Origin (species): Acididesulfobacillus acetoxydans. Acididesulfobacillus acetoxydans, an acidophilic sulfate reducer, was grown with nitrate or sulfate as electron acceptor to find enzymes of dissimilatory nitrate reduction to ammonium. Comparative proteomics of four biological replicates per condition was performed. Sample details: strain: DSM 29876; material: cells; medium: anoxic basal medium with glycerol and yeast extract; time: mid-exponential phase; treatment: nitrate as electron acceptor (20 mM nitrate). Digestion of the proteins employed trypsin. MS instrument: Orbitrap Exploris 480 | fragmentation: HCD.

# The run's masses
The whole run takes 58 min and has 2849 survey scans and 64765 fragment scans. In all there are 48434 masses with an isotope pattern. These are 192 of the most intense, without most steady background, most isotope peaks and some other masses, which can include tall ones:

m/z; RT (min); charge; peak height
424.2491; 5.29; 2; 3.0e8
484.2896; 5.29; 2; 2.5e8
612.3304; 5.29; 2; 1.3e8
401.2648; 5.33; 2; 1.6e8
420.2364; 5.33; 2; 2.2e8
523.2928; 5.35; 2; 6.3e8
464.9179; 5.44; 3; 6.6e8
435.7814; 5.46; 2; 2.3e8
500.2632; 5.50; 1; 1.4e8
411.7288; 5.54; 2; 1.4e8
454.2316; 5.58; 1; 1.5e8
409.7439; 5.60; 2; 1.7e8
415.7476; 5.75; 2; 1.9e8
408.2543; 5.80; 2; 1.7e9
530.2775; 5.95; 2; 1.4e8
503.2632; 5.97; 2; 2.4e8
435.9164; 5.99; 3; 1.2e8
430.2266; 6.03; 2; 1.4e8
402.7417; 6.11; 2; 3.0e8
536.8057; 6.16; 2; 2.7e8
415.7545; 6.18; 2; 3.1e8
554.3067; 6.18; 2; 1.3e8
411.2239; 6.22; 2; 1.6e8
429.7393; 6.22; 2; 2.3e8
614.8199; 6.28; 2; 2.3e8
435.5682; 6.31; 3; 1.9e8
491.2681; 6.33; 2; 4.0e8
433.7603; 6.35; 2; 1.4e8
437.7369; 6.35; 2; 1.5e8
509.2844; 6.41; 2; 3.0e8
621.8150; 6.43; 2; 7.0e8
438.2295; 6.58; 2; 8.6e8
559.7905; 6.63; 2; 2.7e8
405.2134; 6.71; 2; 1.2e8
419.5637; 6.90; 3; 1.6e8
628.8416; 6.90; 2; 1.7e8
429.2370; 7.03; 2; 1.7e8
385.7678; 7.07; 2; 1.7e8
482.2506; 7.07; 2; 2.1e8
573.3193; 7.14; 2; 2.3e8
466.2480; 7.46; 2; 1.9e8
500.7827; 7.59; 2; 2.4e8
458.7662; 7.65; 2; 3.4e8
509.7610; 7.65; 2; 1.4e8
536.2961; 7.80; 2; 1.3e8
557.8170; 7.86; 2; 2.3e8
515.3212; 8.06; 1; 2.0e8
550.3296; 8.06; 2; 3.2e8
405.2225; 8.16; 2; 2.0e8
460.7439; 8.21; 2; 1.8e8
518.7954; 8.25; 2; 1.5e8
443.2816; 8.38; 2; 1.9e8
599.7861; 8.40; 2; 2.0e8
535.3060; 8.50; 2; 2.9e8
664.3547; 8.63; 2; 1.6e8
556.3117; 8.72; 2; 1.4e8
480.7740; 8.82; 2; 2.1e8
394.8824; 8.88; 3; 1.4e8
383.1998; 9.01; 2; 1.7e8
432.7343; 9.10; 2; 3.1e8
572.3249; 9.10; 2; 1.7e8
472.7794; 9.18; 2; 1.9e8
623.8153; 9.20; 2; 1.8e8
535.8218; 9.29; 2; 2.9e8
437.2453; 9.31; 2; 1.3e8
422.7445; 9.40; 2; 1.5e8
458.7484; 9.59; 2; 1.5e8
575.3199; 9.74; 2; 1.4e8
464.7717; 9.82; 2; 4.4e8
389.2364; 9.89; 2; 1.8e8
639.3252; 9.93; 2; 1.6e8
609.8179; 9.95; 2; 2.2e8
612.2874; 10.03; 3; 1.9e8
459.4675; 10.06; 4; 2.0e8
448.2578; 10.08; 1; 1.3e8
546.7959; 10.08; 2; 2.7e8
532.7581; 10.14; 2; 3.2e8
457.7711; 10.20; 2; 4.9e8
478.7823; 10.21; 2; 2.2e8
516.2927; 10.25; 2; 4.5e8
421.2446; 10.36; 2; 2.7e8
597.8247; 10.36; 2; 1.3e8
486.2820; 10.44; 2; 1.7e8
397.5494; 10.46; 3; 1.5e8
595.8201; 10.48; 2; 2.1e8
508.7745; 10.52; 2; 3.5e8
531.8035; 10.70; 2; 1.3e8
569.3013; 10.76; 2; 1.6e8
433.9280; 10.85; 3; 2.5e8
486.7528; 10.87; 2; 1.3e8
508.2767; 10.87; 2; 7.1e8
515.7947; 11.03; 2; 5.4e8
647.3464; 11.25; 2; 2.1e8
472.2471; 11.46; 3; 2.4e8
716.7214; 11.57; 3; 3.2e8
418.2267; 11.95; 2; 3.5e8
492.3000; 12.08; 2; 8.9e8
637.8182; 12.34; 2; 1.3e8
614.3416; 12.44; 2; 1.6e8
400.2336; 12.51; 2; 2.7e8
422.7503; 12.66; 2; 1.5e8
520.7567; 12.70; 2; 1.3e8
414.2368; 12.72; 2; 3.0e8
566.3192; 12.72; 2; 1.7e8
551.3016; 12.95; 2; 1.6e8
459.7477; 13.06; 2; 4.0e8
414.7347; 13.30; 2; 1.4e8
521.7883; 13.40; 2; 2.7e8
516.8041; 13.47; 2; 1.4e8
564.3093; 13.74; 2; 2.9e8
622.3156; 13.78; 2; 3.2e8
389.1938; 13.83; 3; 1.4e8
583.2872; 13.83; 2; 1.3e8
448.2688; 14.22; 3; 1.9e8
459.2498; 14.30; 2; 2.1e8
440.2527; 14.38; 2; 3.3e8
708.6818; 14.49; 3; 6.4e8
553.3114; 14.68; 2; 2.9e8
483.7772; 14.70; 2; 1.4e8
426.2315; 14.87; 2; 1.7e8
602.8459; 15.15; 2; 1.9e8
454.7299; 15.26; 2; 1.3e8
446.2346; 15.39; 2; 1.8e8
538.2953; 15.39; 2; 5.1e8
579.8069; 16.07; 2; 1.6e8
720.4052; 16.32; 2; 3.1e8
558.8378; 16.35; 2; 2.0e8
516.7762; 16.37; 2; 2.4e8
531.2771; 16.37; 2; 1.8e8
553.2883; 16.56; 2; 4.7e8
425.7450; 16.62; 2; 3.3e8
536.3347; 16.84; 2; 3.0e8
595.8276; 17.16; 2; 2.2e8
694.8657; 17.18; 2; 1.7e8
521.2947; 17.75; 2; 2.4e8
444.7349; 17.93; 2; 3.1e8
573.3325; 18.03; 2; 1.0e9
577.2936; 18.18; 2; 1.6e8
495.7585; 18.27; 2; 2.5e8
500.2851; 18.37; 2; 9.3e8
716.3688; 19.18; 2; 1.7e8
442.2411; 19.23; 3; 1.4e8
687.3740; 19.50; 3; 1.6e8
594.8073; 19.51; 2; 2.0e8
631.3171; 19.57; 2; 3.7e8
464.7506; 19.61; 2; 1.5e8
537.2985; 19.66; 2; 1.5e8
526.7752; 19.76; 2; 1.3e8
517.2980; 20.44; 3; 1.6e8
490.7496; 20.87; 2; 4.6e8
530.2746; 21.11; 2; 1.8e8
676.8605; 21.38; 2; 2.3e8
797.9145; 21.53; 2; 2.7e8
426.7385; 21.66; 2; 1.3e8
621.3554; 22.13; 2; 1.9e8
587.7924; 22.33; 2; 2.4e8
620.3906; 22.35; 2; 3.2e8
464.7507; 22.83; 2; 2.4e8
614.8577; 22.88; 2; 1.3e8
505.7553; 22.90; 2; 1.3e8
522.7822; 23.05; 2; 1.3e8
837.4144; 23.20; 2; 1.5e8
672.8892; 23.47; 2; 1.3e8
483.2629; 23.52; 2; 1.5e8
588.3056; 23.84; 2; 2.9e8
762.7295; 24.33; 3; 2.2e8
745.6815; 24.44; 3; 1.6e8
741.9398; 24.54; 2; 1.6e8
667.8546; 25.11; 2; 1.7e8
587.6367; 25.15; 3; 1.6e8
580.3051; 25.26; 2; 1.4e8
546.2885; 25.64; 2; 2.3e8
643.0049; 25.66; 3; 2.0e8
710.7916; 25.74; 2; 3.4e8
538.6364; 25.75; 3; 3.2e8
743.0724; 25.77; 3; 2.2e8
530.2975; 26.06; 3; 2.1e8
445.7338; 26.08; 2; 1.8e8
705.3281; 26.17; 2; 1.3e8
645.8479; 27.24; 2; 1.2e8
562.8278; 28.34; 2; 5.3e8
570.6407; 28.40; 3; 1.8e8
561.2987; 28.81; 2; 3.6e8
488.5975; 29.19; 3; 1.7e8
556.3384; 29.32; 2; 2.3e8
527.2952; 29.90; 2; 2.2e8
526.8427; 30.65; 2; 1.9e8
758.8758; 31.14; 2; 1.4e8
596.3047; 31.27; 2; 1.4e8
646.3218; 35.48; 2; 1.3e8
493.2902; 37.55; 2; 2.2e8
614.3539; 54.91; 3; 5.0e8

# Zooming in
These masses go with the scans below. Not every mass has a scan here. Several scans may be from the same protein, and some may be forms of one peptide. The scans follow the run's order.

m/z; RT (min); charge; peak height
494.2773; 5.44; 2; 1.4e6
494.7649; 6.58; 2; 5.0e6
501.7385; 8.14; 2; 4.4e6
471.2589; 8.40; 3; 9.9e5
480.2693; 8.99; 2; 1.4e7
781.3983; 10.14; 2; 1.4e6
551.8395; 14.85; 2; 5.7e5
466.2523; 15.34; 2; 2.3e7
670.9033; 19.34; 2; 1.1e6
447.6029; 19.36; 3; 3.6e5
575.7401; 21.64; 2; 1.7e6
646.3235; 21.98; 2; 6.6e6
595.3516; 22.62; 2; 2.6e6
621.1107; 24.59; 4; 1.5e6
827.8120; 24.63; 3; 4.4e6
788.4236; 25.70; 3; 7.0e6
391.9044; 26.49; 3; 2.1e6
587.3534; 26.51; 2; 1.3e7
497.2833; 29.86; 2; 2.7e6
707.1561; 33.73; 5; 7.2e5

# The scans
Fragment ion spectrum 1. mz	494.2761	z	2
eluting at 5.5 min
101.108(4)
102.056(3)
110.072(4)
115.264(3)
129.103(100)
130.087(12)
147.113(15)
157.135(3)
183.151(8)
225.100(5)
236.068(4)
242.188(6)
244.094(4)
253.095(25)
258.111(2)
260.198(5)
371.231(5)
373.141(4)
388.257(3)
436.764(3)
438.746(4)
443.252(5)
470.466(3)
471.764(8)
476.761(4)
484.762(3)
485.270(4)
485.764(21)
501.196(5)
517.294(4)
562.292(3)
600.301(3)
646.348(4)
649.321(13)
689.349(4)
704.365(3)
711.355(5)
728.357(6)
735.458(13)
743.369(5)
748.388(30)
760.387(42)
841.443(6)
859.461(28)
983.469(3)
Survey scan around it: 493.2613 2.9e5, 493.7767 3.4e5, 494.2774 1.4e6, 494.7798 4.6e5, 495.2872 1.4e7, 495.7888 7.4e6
Matched peaks: 147.11 -> y1 +K | 260.20 -> y2 +L | 388.26 -> y3 +Q | 517.29 -> y4 +E | 646.35 -> y5 +E | 760.39 -> y6 +N | 859.46 -> y7 +V | 600.30 -> b5 | 728.36 -> b6 +Q | 841.44 -> b7 +L | 129.10 -> y1-H2O | 130.09 -> y1-NH3 | 242.19 -> y2-H2O | 371.23 -> y3-NH3 | 101.11 -> a1 | 485.27 -> precursor-H2O²⁺ | 485.76 -> precursor-NH3²⁺ | 501.20 -> NEEQ internal | 102.06 -> imm. E
Leading candidate: KVNEEQLK - fairly confident
Source protein: C4-dicarboxylate-binding protein DctB (DEACI_1843, A0A8S0X4Y8)

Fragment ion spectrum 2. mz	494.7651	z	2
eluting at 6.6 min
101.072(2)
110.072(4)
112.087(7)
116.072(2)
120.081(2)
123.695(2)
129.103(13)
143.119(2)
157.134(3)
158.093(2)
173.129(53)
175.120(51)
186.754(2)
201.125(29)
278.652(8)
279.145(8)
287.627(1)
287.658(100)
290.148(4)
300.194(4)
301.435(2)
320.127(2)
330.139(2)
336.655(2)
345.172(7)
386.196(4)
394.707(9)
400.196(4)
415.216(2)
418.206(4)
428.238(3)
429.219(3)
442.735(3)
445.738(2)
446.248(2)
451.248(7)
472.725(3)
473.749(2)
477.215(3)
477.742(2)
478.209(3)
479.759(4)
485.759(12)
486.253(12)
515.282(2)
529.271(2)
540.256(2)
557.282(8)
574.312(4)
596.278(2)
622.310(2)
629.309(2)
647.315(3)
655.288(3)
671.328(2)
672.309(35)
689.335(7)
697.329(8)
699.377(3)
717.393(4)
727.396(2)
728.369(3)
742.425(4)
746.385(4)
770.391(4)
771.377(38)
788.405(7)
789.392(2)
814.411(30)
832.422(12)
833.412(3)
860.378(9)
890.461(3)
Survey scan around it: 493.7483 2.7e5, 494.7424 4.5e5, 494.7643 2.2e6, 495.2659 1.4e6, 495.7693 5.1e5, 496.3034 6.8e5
Matched peaks: 175.12 -> y1 +R | 290.15 -> y2 +D | 446.25 -> y3 +R | 574.31 -> y4 +Q | 287.66 -> y4²⁺ | 689.34 -> y5 +D | 345.17 -> y5²⁺ | 788.41 -> y6 +V | 394.71 -> y6²⁺ | 451.25 -> y7²⁺ +L | 201.13 -> b2 +SL | 300.19 -> b3 +V | 415.22 -> b4 +D | 699.38 -> b6 +QR | 814.41 -> b7 +D | 158.09 -> y1-NH3 | 428.24 -> y3-H2O | 429.22 -> y3-NH3 | 557.28 -> y4-NH3 | 278.65 -> y4-H2O²⁺ | 279.15 -> y4-NH3²⁺ | 671.33 -> y5-H2O | 672.31 -> y5-NH3 | 336.66 -> y5-NH3²⁺ | 770.39 -> y6-H2O | 771.38 -> y6-NH3 | 386.20 -> y6-NH3²⁺ | 442.74 -> y7-NH3²⁺ | 173.13 -> a2 | 485.76 -> precursor-H2O²⁺ | 486.25 -> precursor-NH3²⁺ | 400.20 -> DQR internal | 101.07 -> imm. Q | 112.09 -> imm. R-NH3
Leading candidate: SLVDQRDR - confident
Source protein: RNA-binding protein KhpA (khpA, A0A8S0WQL9)

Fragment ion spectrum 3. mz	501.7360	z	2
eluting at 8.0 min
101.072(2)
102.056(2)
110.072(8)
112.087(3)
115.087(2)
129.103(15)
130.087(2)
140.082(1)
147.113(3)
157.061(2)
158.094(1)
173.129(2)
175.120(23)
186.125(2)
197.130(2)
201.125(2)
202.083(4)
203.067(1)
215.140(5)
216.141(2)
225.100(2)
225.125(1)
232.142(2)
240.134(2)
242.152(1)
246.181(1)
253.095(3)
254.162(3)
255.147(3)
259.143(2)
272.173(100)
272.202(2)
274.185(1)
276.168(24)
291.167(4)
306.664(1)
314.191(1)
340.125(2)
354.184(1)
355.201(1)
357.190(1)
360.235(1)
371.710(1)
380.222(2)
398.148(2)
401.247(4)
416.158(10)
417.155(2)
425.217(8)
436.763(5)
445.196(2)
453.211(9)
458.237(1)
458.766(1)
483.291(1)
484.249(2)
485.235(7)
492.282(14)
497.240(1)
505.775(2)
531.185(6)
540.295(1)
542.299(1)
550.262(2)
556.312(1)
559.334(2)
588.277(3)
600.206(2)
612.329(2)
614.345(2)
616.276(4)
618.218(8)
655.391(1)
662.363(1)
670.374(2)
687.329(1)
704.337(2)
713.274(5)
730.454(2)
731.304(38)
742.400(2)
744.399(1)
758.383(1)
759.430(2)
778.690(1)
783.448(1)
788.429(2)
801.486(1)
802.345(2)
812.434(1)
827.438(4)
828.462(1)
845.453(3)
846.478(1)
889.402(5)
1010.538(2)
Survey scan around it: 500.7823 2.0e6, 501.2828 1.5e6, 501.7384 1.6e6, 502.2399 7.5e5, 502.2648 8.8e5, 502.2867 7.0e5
Matched peaks: 175.12 -> y1 +R | 272.17 -> y2 +P | 550.26 -> y4 +YD | 687.33 -> y5 +H | 802.35 -> y6 +D | 445.20 -> y7²⁺ +S | 201.13 -> b2 +LS | 453.21 -> b4 +DH | 616.28 -> b5 +Y | 731.30 -> b6 +D | 158.09 -> y1-NH3 | 254.16 -> y2-H2O | 255.15 -> y2-NH3 | 173.13 -> a2 | 425.22 -> a4 | 588.28 -> a5 | 203.07 -> SD internal | 225.10 -> DH-CO internal | 253.10 -> DH internal | 340.13 -> SDH internal | 416.16 -> DHY internal | 531.19 -> DHYD internal | 110.07 -> imm. H | 112.09 -> imm. R-NH3
Leading candidate: LSDHYDPR - confident
Source protein: Neutral zinc metallopeptidase (DEACI_0831, A0A8S0X6R1)

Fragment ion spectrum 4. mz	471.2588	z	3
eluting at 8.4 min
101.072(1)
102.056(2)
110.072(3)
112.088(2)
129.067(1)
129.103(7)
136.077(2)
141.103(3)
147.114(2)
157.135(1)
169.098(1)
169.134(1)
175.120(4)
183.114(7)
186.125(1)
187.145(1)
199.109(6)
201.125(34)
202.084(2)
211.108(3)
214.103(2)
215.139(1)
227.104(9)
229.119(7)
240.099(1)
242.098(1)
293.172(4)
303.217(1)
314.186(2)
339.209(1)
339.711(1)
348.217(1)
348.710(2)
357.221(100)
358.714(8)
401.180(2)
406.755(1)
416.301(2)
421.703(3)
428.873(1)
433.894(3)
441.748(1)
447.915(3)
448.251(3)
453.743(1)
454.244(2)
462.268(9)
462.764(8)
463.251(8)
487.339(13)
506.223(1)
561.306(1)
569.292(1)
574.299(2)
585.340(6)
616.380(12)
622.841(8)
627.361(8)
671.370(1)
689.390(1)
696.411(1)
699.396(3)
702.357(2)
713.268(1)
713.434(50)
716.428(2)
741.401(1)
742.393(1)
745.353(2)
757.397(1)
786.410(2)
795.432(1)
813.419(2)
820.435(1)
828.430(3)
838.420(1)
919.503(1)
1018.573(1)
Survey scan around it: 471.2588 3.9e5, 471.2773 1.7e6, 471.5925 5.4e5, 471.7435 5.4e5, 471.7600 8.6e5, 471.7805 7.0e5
Matched peaks: no assignments
Leading candidate: unknown

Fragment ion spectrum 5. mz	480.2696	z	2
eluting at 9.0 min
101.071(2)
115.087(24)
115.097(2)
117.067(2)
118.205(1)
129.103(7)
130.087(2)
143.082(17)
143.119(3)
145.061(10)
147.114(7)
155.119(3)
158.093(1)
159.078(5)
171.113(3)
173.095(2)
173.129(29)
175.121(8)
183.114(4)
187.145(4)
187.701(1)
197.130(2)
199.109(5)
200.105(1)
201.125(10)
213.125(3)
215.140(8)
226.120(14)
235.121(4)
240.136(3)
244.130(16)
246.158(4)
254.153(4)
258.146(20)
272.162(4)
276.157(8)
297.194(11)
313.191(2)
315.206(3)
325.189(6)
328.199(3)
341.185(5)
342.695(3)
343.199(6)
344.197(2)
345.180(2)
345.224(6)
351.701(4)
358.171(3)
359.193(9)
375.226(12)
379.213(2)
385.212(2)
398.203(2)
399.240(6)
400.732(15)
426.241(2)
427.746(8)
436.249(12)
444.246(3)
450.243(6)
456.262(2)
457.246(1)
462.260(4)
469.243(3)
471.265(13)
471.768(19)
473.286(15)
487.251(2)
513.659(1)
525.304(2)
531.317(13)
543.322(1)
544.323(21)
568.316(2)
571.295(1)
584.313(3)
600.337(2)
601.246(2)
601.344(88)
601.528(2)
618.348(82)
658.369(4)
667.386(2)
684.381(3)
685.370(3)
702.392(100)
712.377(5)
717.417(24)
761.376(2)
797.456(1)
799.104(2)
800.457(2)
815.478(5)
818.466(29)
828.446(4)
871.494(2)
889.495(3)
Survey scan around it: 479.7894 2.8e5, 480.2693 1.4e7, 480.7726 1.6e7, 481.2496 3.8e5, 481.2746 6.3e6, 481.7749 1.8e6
Matched peaks: 175.12 -> y1 +R | 246.16 -> y2 +A | 345.22 -> y3 +V | 473.29 -> y4 +Q | 544.32 -> y5 +A | 601.34 -> y6 +G | 702.39 -> y7 +T | 351.70 -> y7²⁺ | 815.48 -> y8 +L | 145.06 -> b2 +SG | 258.15 -> b3 +L | 359.19 -> b4 +T | 487.25 -> b6 +GA | 158.09 -> y1-NH3 | 328.20 -> y3-NH3 | 456.26 -> y4-NH3 | 584.31 -> y6-NH3 | 684.38 -> y7-H2O | 685.37 -> y7-NH3 | 342.70 -> y7-H2O²⁺ | 399.24 -> y8-H2O²⁺ | 427.75 -> y9-H2O²⁺ | 240.14 -> b3-H2O | 341.19 -> b4-H2O | 398.20 -> b5-H2O | 469.24 -> b6-H2O | 117.07 -> a2 | 471.27 -> precursor-H2O²⁺ | 143.12 -> GL-CO internal | 159.08 -> TG internal | 171.11 -> GL internal | 187.15 -> LT-CO internal | 197.13 -> LT-H2O internal | 200.11 -> AQ internal | 215.14 -> LT internal | 254.15 -> GLT-H2O internal | 272.16 -> GLT internal | 358.17 -> TGAQ internal | 101.07 -> imm. Q
Leading candidate: SGLTGAQVAR - confident
Source protein: Neutral zinc metallopeptidase (DEACI_0831, A0A8S0X6R1)
Further peaks fit a co-eluting peptide: AATVSGVVEK (2+), giving 143.08 -> b2 | 147.11 -> y1 | 244.13 -> b3 | 276.16 -> y2 | 343.20 -> b4 | 375.23 -> y3 | 531.32 -> y5 | 618.35 -> y6 | 717.42 -> y7 | 818.47 -> y8

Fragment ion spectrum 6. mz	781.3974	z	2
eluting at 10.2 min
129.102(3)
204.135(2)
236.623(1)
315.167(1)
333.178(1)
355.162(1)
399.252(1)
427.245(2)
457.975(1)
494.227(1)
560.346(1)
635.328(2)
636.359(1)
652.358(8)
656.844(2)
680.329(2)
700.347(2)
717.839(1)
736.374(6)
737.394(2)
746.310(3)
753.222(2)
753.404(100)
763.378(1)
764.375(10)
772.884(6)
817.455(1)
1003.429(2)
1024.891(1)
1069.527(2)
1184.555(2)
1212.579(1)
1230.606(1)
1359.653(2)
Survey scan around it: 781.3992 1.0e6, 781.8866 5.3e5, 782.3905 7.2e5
Matched peaks: no assignments
Leading candidate: unassigned
Several fragments fit a peptide of similar m/z: YSKDHDWAKVEGK (2+), giving 204.14 -> y2 | 333.18 -> y3 | 494.23 -> b4 | 746.31 -> b6 | 817.46 -> y7 | 1003.43 -> b8

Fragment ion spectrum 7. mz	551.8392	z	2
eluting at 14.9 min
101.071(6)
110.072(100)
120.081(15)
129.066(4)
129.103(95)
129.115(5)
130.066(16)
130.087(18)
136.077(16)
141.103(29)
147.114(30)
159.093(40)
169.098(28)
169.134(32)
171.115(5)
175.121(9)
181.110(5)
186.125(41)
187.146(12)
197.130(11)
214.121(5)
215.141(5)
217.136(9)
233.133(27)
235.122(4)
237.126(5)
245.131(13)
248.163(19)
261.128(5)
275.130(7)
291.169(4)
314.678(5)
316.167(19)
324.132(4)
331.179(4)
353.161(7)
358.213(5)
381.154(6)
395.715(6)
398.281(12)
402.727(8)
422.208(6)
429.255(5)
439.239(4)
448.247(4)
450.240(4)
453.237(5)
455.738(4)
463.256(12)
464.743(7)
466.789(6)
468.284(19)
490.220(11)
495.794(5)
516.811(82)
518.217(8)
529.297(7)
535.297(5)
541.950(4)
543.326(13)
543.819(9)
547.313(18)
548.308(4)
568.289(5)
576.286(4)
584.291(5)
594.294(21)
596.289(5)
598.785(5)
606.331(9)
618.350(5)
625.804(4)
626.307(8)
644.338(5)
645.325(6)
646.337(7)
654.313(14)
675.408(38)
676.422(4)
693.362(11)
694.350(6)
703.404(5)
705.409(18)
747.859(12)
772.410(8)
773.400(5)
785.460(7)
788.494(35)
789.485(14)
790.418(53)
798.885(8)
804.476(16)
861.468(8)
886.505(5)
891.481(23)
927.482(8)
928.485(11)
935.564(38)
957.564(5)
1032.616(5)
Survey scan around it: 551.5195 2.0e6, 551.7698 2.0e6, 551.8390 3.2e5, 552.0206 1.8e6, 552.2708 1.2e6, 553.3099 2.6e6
Matched peaks: 147.11 -> y1 +K | 291.17 -> y3 +SG | 422.21 -> y4 +M | 535.30 -> y5 +I | 606.33 -> y6 +A | 705.41 -> y7 +V | 804.48 -> y8 +V | 466.79 -> y9²⁺ +K | 171.12 -> b2 +IG | 398.28 -> b4 +KV | 129.10 -> y1-H2O | 130.09 -> y1-NH3 | 186.13 -> y2-H2O | 543.33 -> precursor-NH3²⁺
Leading candidate: IGKVVAIMSGK - fairly confident
Source protein: Iron-sulfur cluster carrier protein (DEACI_1800, A0A8S0XWN6)
Further peaks fit a co-eluting peptide: APFIKVEATK (2+), giving 169.10 -> b2 | 248.16 -> y2 | 316.17 -> b3 | 429.26 -> b4 | 448.25 -> y4 | 547.31 -> y5 | 675.41 -> y6 | 785.46 -> b7 | 788.49 -> y7 | 935.56 -> y8 | 1032.62 -> y9

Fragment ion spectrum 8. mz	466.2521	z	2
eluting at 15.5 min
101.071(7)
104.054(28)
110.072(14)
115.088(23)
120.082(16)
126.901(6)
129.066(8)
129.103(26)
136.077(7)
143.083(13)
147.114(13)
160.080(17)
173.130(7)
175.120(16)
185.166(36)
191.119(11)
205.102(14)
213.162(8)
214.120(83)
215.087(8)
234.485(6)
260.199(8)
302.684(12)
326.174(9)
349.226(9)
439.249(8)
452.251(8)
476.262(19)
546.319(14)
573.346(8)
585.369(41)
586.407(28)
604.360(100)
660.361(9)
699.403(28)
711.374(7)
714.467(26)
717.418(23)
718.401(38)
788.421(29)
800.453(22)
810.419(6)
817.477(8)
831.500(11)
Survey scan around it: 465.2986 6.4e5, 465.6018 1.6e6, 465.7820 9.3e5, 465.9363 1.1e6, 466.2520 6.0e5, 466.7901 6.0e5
Matched peaks: no assignments
Leading candidate: unidentified

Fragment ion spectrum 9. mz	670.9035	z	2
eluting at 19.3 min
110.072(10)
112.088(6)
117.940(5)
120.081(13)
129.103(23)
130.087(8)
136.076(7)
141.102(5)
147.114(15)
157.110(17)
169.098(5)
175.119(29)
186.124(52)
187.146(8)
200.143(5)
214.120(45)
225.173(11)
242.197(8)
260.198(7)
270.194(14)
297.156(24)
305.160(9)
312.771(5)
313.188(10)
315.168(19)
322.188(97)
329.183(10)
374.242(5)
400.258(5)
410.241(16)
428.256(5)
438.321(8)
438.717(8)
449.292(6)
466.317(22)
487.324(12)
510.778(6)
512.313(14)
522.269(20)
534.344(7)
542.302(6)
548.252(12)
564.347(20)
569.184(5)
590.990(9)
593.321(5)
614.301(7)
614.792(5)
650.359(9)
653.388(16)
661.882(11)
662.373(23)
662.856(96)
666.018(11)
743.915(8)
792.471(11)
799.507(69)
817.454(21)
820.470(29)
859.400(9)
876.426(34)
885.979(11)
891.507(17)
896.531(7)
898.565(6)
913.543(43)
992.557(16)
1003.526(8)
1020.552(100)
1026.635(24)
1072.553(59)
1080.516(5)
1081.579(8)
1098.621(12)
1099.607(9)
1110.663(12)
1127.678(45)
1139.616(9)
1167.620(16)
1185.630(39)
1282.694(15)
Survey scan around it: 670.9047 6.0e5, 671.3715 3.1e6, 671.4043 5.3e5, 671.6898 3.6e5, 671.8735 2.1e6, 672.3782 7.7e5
Matched peaks: 147.11 -> y1 +K | 260.20 -> y2 +L | 374.24 -> y3 +N | 487.32 -> y4 +L | 799.51 -> y7 +PSK | 400.26 -> y7²⁺ | 913.54 -> y8 +N | 1026.64 -> y9 +L | 1127.68 -> y10 +T | 564.35 -> y10²⁺ | 214.12 -> b2 +NV | 315.17 -> b3 +T | 428.26 -> b4 +L | 542.30 -> b5 +N | 129.10 -> y1-H2O | 130.09 -> y1-NH3 | 896.53 -> y8-NH3 | 1110.66 -> y10-NH3 | 297.16 -> b3-H2O | 410.24 -> b4-H2O | 186.12 -> a2 | 313.19 -> PSK internal | 329.18 -> TLN internal
Leading candidate: NVTLNPSKLNLK - confident
Source protein: Iron-sulfur cluster carrier protein (DEACI_1800, A0A8S0XWN6)
Further peaks fit a co-eluting peptide: RLPVPQEAEFR (2+), giving 175.12 -> y1 | 270.19 -> b2 | 322.19 -> y2 | 466.32 -> b4 | 522.27 -> y4 | 820.47 -> b7 | 876.43 -> y7 | 891.51 -> b8 | 1020.55 -> b9 | 1072.55 -> y9 | 1167.62 -> b10 | 1185.63 -> y10

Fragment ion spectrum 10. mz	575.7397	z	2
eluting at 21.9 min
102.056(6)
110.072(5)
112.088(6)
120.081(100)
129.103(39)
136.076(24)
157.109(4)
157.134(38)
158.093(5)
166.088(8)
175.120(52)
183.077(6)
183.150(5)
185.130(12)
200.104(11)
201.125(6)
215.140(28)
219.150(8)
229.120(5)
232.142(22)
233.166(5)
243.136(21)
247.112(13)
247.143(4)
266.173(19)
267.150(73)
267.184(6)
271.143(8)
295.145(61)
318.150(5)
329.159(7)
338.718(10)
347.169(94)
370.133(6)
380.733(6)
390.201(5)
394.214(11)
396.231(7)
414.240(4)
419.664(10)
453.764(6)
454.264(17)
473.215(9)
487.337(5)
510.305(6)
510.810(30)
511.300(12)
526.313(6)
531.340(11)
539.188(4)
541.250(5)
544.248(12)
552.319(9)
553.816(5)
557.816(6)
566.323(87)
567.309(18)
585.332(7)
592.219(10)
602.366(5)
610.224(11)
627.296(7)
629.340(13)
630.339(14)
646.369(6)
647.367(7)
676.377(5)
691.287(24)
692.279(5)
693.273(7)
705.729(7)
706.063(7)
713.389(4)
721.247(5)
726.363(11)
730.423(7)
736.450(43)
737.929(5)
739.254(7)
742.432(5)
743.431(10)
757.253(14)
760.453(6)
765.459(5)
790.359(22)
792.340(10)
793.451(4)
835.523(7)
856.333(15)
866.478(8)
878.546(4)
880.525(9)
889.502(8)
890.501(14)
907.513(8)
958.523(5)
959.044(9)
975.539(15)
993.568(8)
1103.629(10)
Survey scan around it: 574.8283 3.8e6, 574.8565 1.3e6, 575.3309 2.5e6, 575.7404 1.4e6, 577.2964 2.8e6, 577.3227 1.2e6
Matched peaks: no assignments
Leading candidate: unassigned

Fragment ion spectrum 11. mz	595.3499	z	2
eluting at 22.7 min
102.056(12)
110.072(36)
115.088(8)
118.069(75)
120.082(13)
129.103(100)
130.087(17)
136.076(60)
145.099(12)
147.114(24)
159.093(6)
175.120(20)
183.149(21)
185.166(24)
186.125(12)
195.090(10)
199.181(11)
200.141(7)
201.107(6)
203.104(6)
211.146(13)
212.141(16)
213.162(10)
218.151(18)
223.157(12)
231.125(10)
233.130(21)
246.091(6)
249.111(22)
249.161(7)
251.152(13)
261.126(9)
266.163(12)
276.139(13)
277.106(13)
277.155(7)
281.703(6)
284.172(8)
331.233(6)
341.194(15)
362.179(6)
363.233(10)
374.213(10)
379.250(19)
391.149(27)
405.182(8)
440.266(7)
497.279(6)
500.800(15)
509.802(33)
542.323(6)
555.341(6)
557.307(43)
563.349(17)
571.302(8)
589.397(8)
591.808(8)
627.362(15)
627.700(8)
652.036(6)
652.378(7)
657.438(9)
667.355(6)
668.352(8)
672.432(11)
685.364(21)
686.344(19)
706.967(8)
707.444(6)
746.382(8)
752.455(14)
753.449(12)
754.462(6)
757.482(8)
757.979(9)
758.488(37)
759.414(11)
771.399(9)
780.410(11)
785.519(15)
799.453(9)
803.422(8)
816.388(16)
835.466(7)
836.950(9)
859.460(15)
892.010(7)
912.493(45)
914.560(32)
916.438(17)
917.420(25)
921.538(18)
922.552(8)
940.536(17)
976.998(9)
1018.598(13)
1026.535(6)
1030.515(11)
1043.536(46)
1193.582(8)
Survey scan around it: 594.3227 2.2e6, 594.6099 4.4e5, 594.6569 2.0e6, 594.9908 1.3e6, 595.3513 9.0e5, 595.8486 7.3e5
Matched peaks: 147.11 -> y1 +K | 218.15 -> y2 +A | 331.23 -> y3 +L | 672.43 -> y6 +VEL | 785.52 -> y7 +L | 914.56 -> y8 +E | 276.14 -> b2 +M[+15.9949]K | 405.18 -> b3 +E | 746.38 -> b6 +LVE | 859.46 -> b7 +L | 129.10 -> y1-H2O | 130.09 -> y1-NH3 | 200.14 -> y2-H2O | 212.14 -> b2-CH4SO | 563.35 -> precursor-CH4SO²⁺ | 102.06 -> imm. E
Leading candidate: M[+15.9949]KELVELLAK - fairly confident
Source protein: RNA-binding protein KhpA (khpA, A0A8S0WQL9)
Further peaks fit a co-eluting peptide: KHIPIYLTEDMVGHK (3+), giving 266.16 -> b2 | 284.17 -> y2 | 341.19 -> y3 | 379.25 -> b3 | 440.27 -> y4 | 571.30 -> y5 | 752.46 -> b6

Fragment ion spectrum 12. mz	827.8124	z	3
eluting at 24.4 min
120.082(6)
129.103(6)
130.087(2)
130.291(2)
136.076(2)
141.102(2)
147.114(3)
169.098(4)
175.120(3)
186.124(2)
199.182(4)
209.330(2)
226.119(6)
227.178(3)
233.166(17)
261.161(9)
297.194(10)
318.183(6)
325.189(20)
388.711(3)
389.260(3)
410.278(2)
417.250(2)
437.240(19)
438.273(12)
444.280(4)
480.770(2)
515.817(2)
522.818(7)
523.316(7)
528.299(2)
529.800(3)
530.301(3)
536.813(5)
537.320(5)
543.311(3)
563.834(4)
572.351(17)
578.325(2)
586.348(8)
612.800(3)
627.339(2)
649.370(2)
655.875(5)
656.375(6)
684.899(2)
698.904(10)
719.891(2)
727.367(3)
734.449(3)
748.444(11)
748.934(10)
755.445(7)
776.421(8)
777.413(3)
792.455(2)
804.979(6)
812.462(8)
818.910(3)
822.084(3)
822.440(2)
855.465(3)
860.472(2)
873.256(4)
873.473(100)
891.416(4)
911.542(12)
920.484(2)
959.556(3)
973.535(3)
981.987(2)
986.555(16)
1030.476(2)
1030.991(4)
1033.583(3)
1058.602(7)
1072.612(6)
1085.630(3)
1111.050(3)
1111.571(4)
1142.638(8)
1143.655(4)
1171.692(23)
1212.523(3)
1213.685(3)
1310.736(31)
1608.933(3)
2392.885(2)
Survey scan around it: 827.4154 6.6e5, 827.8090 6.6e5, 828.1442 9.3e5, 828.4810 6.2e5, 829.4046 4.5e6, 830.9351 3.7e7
Matched peaks: 147.11 -> y1 +K | 578.33 -> y6 | 776.42 -> y8 +PT | 388.71 -> y8²⁺ | 873.47 -> y9 +P | 437.24 -> y9²⁺ | 986.56 -> y10 +I | 1085.63 -> y11 +V | 543.31 -> y11²⁺ | 1142.64 -> y12 +G | 1213.69 -> y13 +A | 1310.74 -> y14 +P | 655.88 -> y14²⁺ | 911.54 -> y19²⁺ | 261.16 -> b2 +IF | 318.18 -> b3 +G | 417.25 -> b4 +V | 973.54 -> b9 | 1072.61 -> b10 +V | 536.81 -> b10²⁺ | 1171.69 -> b11 +V | 586.35 -> b11²⁺ | 698.90 -> b14²⁺ +PAG | 748.44 -> b15²⁺ +V | 1608.93 -> b16 +I | 804.98 -> b16²⁺ | 129.10 -> y1-H2O | 130.09 -> y1-NH3 | 855.47 -> y9-H2O | 528.30 -> b10-NH3²⁺ | 233.17 -> a2 | 141.10 -> PA-CO internal | 169.10 -> PA internal | 226.12 -> PAG internal | 325.19 -> VPAG internal | 438.27 -> PAGVI internal | 120.08 -> imm. F | 537.32 -> b10²⁺ M+1 | 656.38 -> y14²⁺ M+1
Leading candidate: IFGVKDKANVVPAGVIPPTSSSGIK - confident
Source protein: Iron-sulfur cluster carrier protein (DEACI_1800, A0A8S0XWN6)

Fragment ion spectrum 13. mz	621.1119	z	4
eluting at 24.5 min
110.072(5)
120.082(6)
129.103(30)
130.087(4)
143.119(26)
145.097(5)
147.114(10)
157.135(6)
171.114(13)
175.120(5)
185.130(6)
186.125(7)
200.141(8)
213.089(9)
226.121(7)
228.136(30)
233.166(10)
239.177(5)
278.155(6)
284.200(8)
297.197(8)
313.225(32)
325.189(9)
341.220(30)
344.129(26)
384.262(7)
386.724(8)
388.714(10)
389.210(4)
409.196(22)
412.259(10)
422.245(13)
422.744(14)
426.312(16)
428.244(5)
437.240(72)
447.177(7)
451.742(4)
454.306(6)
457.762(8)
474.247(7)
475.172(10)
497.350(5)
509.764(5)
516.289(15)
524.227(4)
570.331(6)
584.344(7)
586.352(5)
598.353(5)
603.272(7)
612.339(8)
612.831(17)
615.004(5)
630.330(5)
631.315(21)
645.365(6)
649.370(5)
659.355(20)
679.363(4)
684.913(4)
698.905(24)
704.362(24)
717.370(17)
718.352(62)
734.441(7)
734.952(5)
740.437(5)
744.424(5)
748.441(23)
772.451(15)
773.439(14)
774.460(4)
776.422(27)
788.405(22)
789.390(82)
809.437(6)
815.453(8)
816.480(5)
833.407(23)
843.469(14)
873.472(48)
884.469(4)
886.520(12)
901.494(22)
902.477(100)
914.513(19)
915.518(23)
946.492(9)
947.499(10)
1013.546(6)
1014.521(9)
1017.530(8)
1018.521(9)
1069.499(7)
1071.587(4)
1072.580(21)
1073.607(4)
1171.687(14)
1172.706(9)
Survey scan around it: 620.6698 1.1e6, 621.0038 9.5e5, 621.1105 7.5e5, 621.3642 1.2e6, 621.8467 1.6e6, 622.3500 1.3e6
Same neutral mass as scan 12, in a different charge state and at about the same time. Shared peaks include scan 12's b11²⁺, b14²⁺, b15²⁺, y1, y8, y8²⁺, y9 and y9²⁺.
Matched peaks: 147.11 -> y1 +K | 679.36 -> y7 | 776.42 -> y8 +P | 388.71 -> y8²⁺ | 873.47 -> y9 +P | 437.24 -> y9²⁺ | 325.19 -> b9³⁺ | 1171.69 -> b11 +VV | 586.35 -> b11²⁺ | 698.91 -> b14²⁺ +PAG | 748.44 -> b15²⁺ +V | 129.10 -> y1-H2O | 130.09 -> y1-NH3 | 233.17 -> a2 | 120.08 -> imm. F
Leading candidate: IFGVKDKANVVPAGVIPPTSSSGIK - fairly confident
Source protein: Iron-sulfur cluster carrier protein (DEACI_1800, A0A8S0XWN6)
Further peaks fit a co-eluting peptide: GIGILASNGGNIR (2+), giving 171.11 -> b2 | 175.12 -> y1 | 228.14 -> b3 | 341.22 -> b4 | 454.31 -> b5 | 516.29 -> y5 | 717.37 -> y7 | 788.41 -> y8 | 901.49 -> y9

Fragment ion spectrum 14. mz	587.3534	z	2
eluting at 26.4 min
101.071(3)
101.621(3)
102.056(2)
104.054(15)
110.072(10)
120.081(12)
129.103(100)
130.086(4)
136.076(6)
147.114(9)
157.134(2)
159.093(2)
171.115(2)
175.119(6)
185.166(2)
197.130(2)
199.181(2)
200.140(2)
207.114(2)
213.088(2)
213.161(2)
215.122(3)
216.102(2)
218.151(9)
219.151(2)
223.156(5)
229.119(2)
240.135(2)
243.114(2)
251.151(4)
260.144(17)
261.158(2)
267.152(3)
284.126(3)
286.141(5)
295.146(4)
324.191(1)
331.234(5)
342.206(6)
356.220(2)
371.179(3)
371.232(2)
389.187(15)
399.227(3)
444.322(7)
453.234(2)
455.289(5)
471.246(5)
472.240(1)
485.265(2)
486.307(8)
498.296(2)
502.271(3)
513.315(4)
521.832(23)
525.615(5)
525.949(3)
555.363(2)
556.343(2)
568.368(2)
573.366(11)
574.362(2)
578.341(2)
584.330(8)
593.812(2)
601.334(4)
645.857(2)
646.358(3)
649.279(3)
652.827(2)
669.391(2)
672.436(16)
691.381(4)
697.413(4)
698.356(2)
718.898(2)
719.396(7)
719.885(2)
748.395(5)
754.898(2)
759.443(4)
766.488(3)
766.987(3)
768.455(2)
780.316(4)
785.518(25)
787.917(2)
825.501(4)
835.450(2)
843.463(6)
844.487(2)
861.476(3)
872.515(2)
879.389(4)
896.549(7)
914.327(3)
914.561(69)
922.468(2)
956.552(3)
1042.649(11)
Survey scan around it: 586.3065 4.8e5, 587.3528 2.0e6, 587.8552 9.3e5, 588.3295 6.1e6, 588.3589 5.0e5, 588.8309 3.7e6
Compared with scan 11, the neutral mass is about 15.99 Da lighter. Recurring here: that scan's y1, y2, y3, y6, y7 and y8. Shifted by that mass: scan 11's b2 to 260.14, b3 to 389.19, b7 to 843.46.
Matched peaks: 147.11 -> y1 +K | 218.15 -> y2 +A | 331.23 -> y3 +L | 444.32 -> y4 +L | 573.37 -> y5 +E | 672.44 -> y6 +V | 785.52 -> y7 +L | 914.56 -> y8 +E | 1042.65 -> y9 +K | 521.83 -> y9²⁺ | 260.14 -> b2 +MK | 389.19 -> b3 +E | 502.27 -> b4 +L | 601.33 -> b5 +V | 843.46 -> b7 +EL | 956.55 -> b8 +L | 129.10 -> y1-H2O | 130.09 -> y1-NH3 | 200.14 -> y2-H2O | 556.34 -> y5-NH3 | 896.55 -> y8-H2O | 513.32 -> y9-NH3²⁺ | 243.11 -> b2-NH3 | 371.18 -> b3-H2O | 578.34 -> precursor-H2O²⁺ | 185.17 -> LV-CO internal | 213.16 -> LV internal | 229.12 -> VE internal | 324.19 -> ELV-H2O internal | 342.21 -> ELV internal | 356.22 -> ELL internal | 371.23 -> KEL internal | 455.29 -> LVEL internal | 471.25 -> ELVE internal | 102.06 -> imm. E | 104.05 -> imm. M
Leading candidate: MKELVELLAK - confident
Source protein: RNA-binding protein KhpA (khpA, A0A8S0WQL9)

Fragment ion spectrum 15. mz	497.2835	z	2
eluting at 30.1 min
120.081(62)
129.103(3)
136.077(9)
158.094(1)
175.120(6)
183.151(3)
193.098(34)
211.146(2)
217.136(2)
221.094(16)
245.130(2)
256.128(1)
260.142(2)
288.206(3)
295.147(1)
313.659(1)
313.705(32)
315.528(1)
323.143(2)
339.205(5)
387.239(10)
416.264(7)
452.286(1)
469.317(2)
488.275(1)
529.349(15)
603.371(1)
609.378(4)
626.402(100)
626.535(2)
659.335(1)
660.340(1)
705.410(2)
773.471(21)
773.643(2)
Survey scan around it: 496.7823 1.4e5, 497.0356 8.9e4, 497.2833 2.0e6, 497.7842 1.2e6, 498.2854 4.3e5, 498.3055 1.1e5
Matched peaks: 175.12 -> y1 +R | 288.21 -> y2 +L | 416.26 -> y3 +Q | 529.35 -> y4 +L | 626.40 -> y5 +P | 313.71 -> y5²⁺ | 773.47 -> y6 +F | 387.24 -> y6²⁺ | 221.09 -> b2 +GY | 158.09 -> y1-NH3 | 609.38 -> y5-NH3 | 193.10 -> a2 | 488.28 -> precursor-H2O²⁺ | 183.15 -> PL-CO internal | 211.15 -> PL internal | 217.14 -> FP-CO internal | 245.13 -> FP internal | 339.21 -> PLQ internal | 120.08 -> imm. F | 136.08 -> imm. Y
Leading candidate: GYFPLQLR - confident
Source protein: Neutral zinc metallopeptidase (DEACI_0831, A0A8S0X6R1)

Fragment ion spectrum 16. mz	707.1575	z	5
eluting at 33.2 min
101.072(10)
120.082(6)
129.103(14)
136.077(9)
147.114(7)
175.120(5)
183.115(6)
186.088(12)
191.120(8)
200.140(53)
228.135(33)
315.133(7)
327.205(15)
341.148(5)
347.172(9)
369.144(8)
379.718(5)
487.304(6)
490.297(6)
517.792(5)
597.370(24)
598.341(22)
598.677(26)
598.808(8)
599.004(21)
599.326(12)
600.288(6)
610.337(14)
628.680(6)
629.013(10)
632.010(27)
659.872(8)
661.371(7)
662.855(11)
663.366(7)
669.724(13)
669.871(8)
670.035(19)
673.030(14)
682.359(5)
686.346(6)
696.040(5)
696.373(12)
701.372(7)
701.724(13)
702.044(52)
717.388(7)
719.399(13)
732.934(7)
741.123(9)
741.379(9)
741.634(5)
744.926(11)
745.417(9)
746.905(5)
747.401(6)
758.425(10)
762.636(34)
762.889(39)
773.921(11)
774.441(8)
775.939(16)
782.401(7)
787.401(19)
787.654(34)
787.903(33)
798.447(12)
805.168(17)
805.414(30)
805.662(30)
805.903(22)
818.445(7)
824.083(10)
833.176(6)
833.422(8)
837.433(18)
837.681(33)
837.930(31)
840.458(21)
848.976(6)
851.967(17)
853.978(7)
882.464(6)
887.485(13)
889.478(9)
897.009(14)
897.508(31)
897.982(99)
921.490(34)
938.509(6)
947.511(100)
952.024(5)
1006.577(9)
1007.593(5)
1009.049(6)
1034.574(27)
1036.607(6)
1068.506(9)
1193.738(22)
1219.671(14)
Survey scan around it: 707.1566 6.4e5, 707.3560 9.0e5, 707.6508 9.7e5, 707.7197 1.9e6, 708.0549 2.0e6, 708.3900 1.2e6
Matched peaks: no assignments
Leading candidate: unknown

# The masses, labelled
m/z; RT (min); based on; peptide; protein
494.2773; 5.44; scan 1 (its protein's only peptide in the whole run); KVNEEQLK; C4-dicarboxylate-binding protein DctB (A0A8S0X4Y8) (rests on one peptide)
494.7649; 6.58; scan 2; SLVDQRDR; khpA
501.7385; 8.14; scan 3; LSDHYDPR; Neutral zinc metallopeptidase (A0A8S0X6R1)
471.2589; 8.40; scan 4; not assigned; -
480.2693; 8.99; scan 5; SGLTGAQVAR; Neutral zinc metallopeptidase (A0A8S0X6R1)
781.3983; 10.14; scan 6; not assigned; -
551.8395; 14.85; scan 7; IGKVVAIMSGK; Iron-sulfur cluster carrier protein (A0A8S0XWN6)
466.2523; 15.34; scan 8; not assigned; -
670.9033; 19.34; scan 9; NVTLNPSKLNLK; Iron-sulfur cluster carrier protein (A0A8S0XWN6)
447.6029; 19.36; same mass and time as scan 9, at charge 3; NVTLNPSKLNLK; Iron-sulfur cluster carrier protein (A0A8S0XWN6)
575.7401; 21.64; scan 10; not assigned; -
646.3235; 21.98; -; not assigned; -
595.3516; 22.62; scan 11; M[+15.9949]KELVELLAK; khpA
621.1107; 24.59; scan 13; IFGVKDKANVVPAGVIPPTSSSGIK; Iron-sulfur cluster carrier protein (A0A8S0XWN6)
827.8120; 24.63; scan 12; IFGVKDKANVVPAGVIPPTSSSGIK; Iron-sulfur cluster carrier protein (A0A8S0XWN6)
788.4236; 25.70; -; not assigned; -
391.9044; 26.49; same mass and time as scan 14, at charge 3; MKELVELLAK; khpA
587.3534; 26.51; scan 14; MKELVELLAK; khpA
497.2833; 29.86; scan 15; GYFPLQLR; Neutral zinc metallopeptidase (A0A8S0X6R1)
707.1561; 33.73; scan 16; not assigned; -

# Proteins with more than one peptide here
- Scans 2, 11 and 14: 2 peptides of RNA-binding protein KhpA (khpA, A0A8S0WQL9). These scans cover residues 1-18 of its 76 residues.
- Scans 3, 5 and 15: 3 peptides of Neutral zinc metallopeptidase (DEACI_0831, A0A8S0X6R1). These scans cover residues 39-48, 68-75 and 110-117 of its 230 residues.
- Scans 7, 9, 12 and 13: 3 peptides of Iron-sulfur cluster carrier protein (DEACI_1800, A0A8S0XWN6). These scans cover residues 32-42, 80-104 and 276-287 of its 288 residues.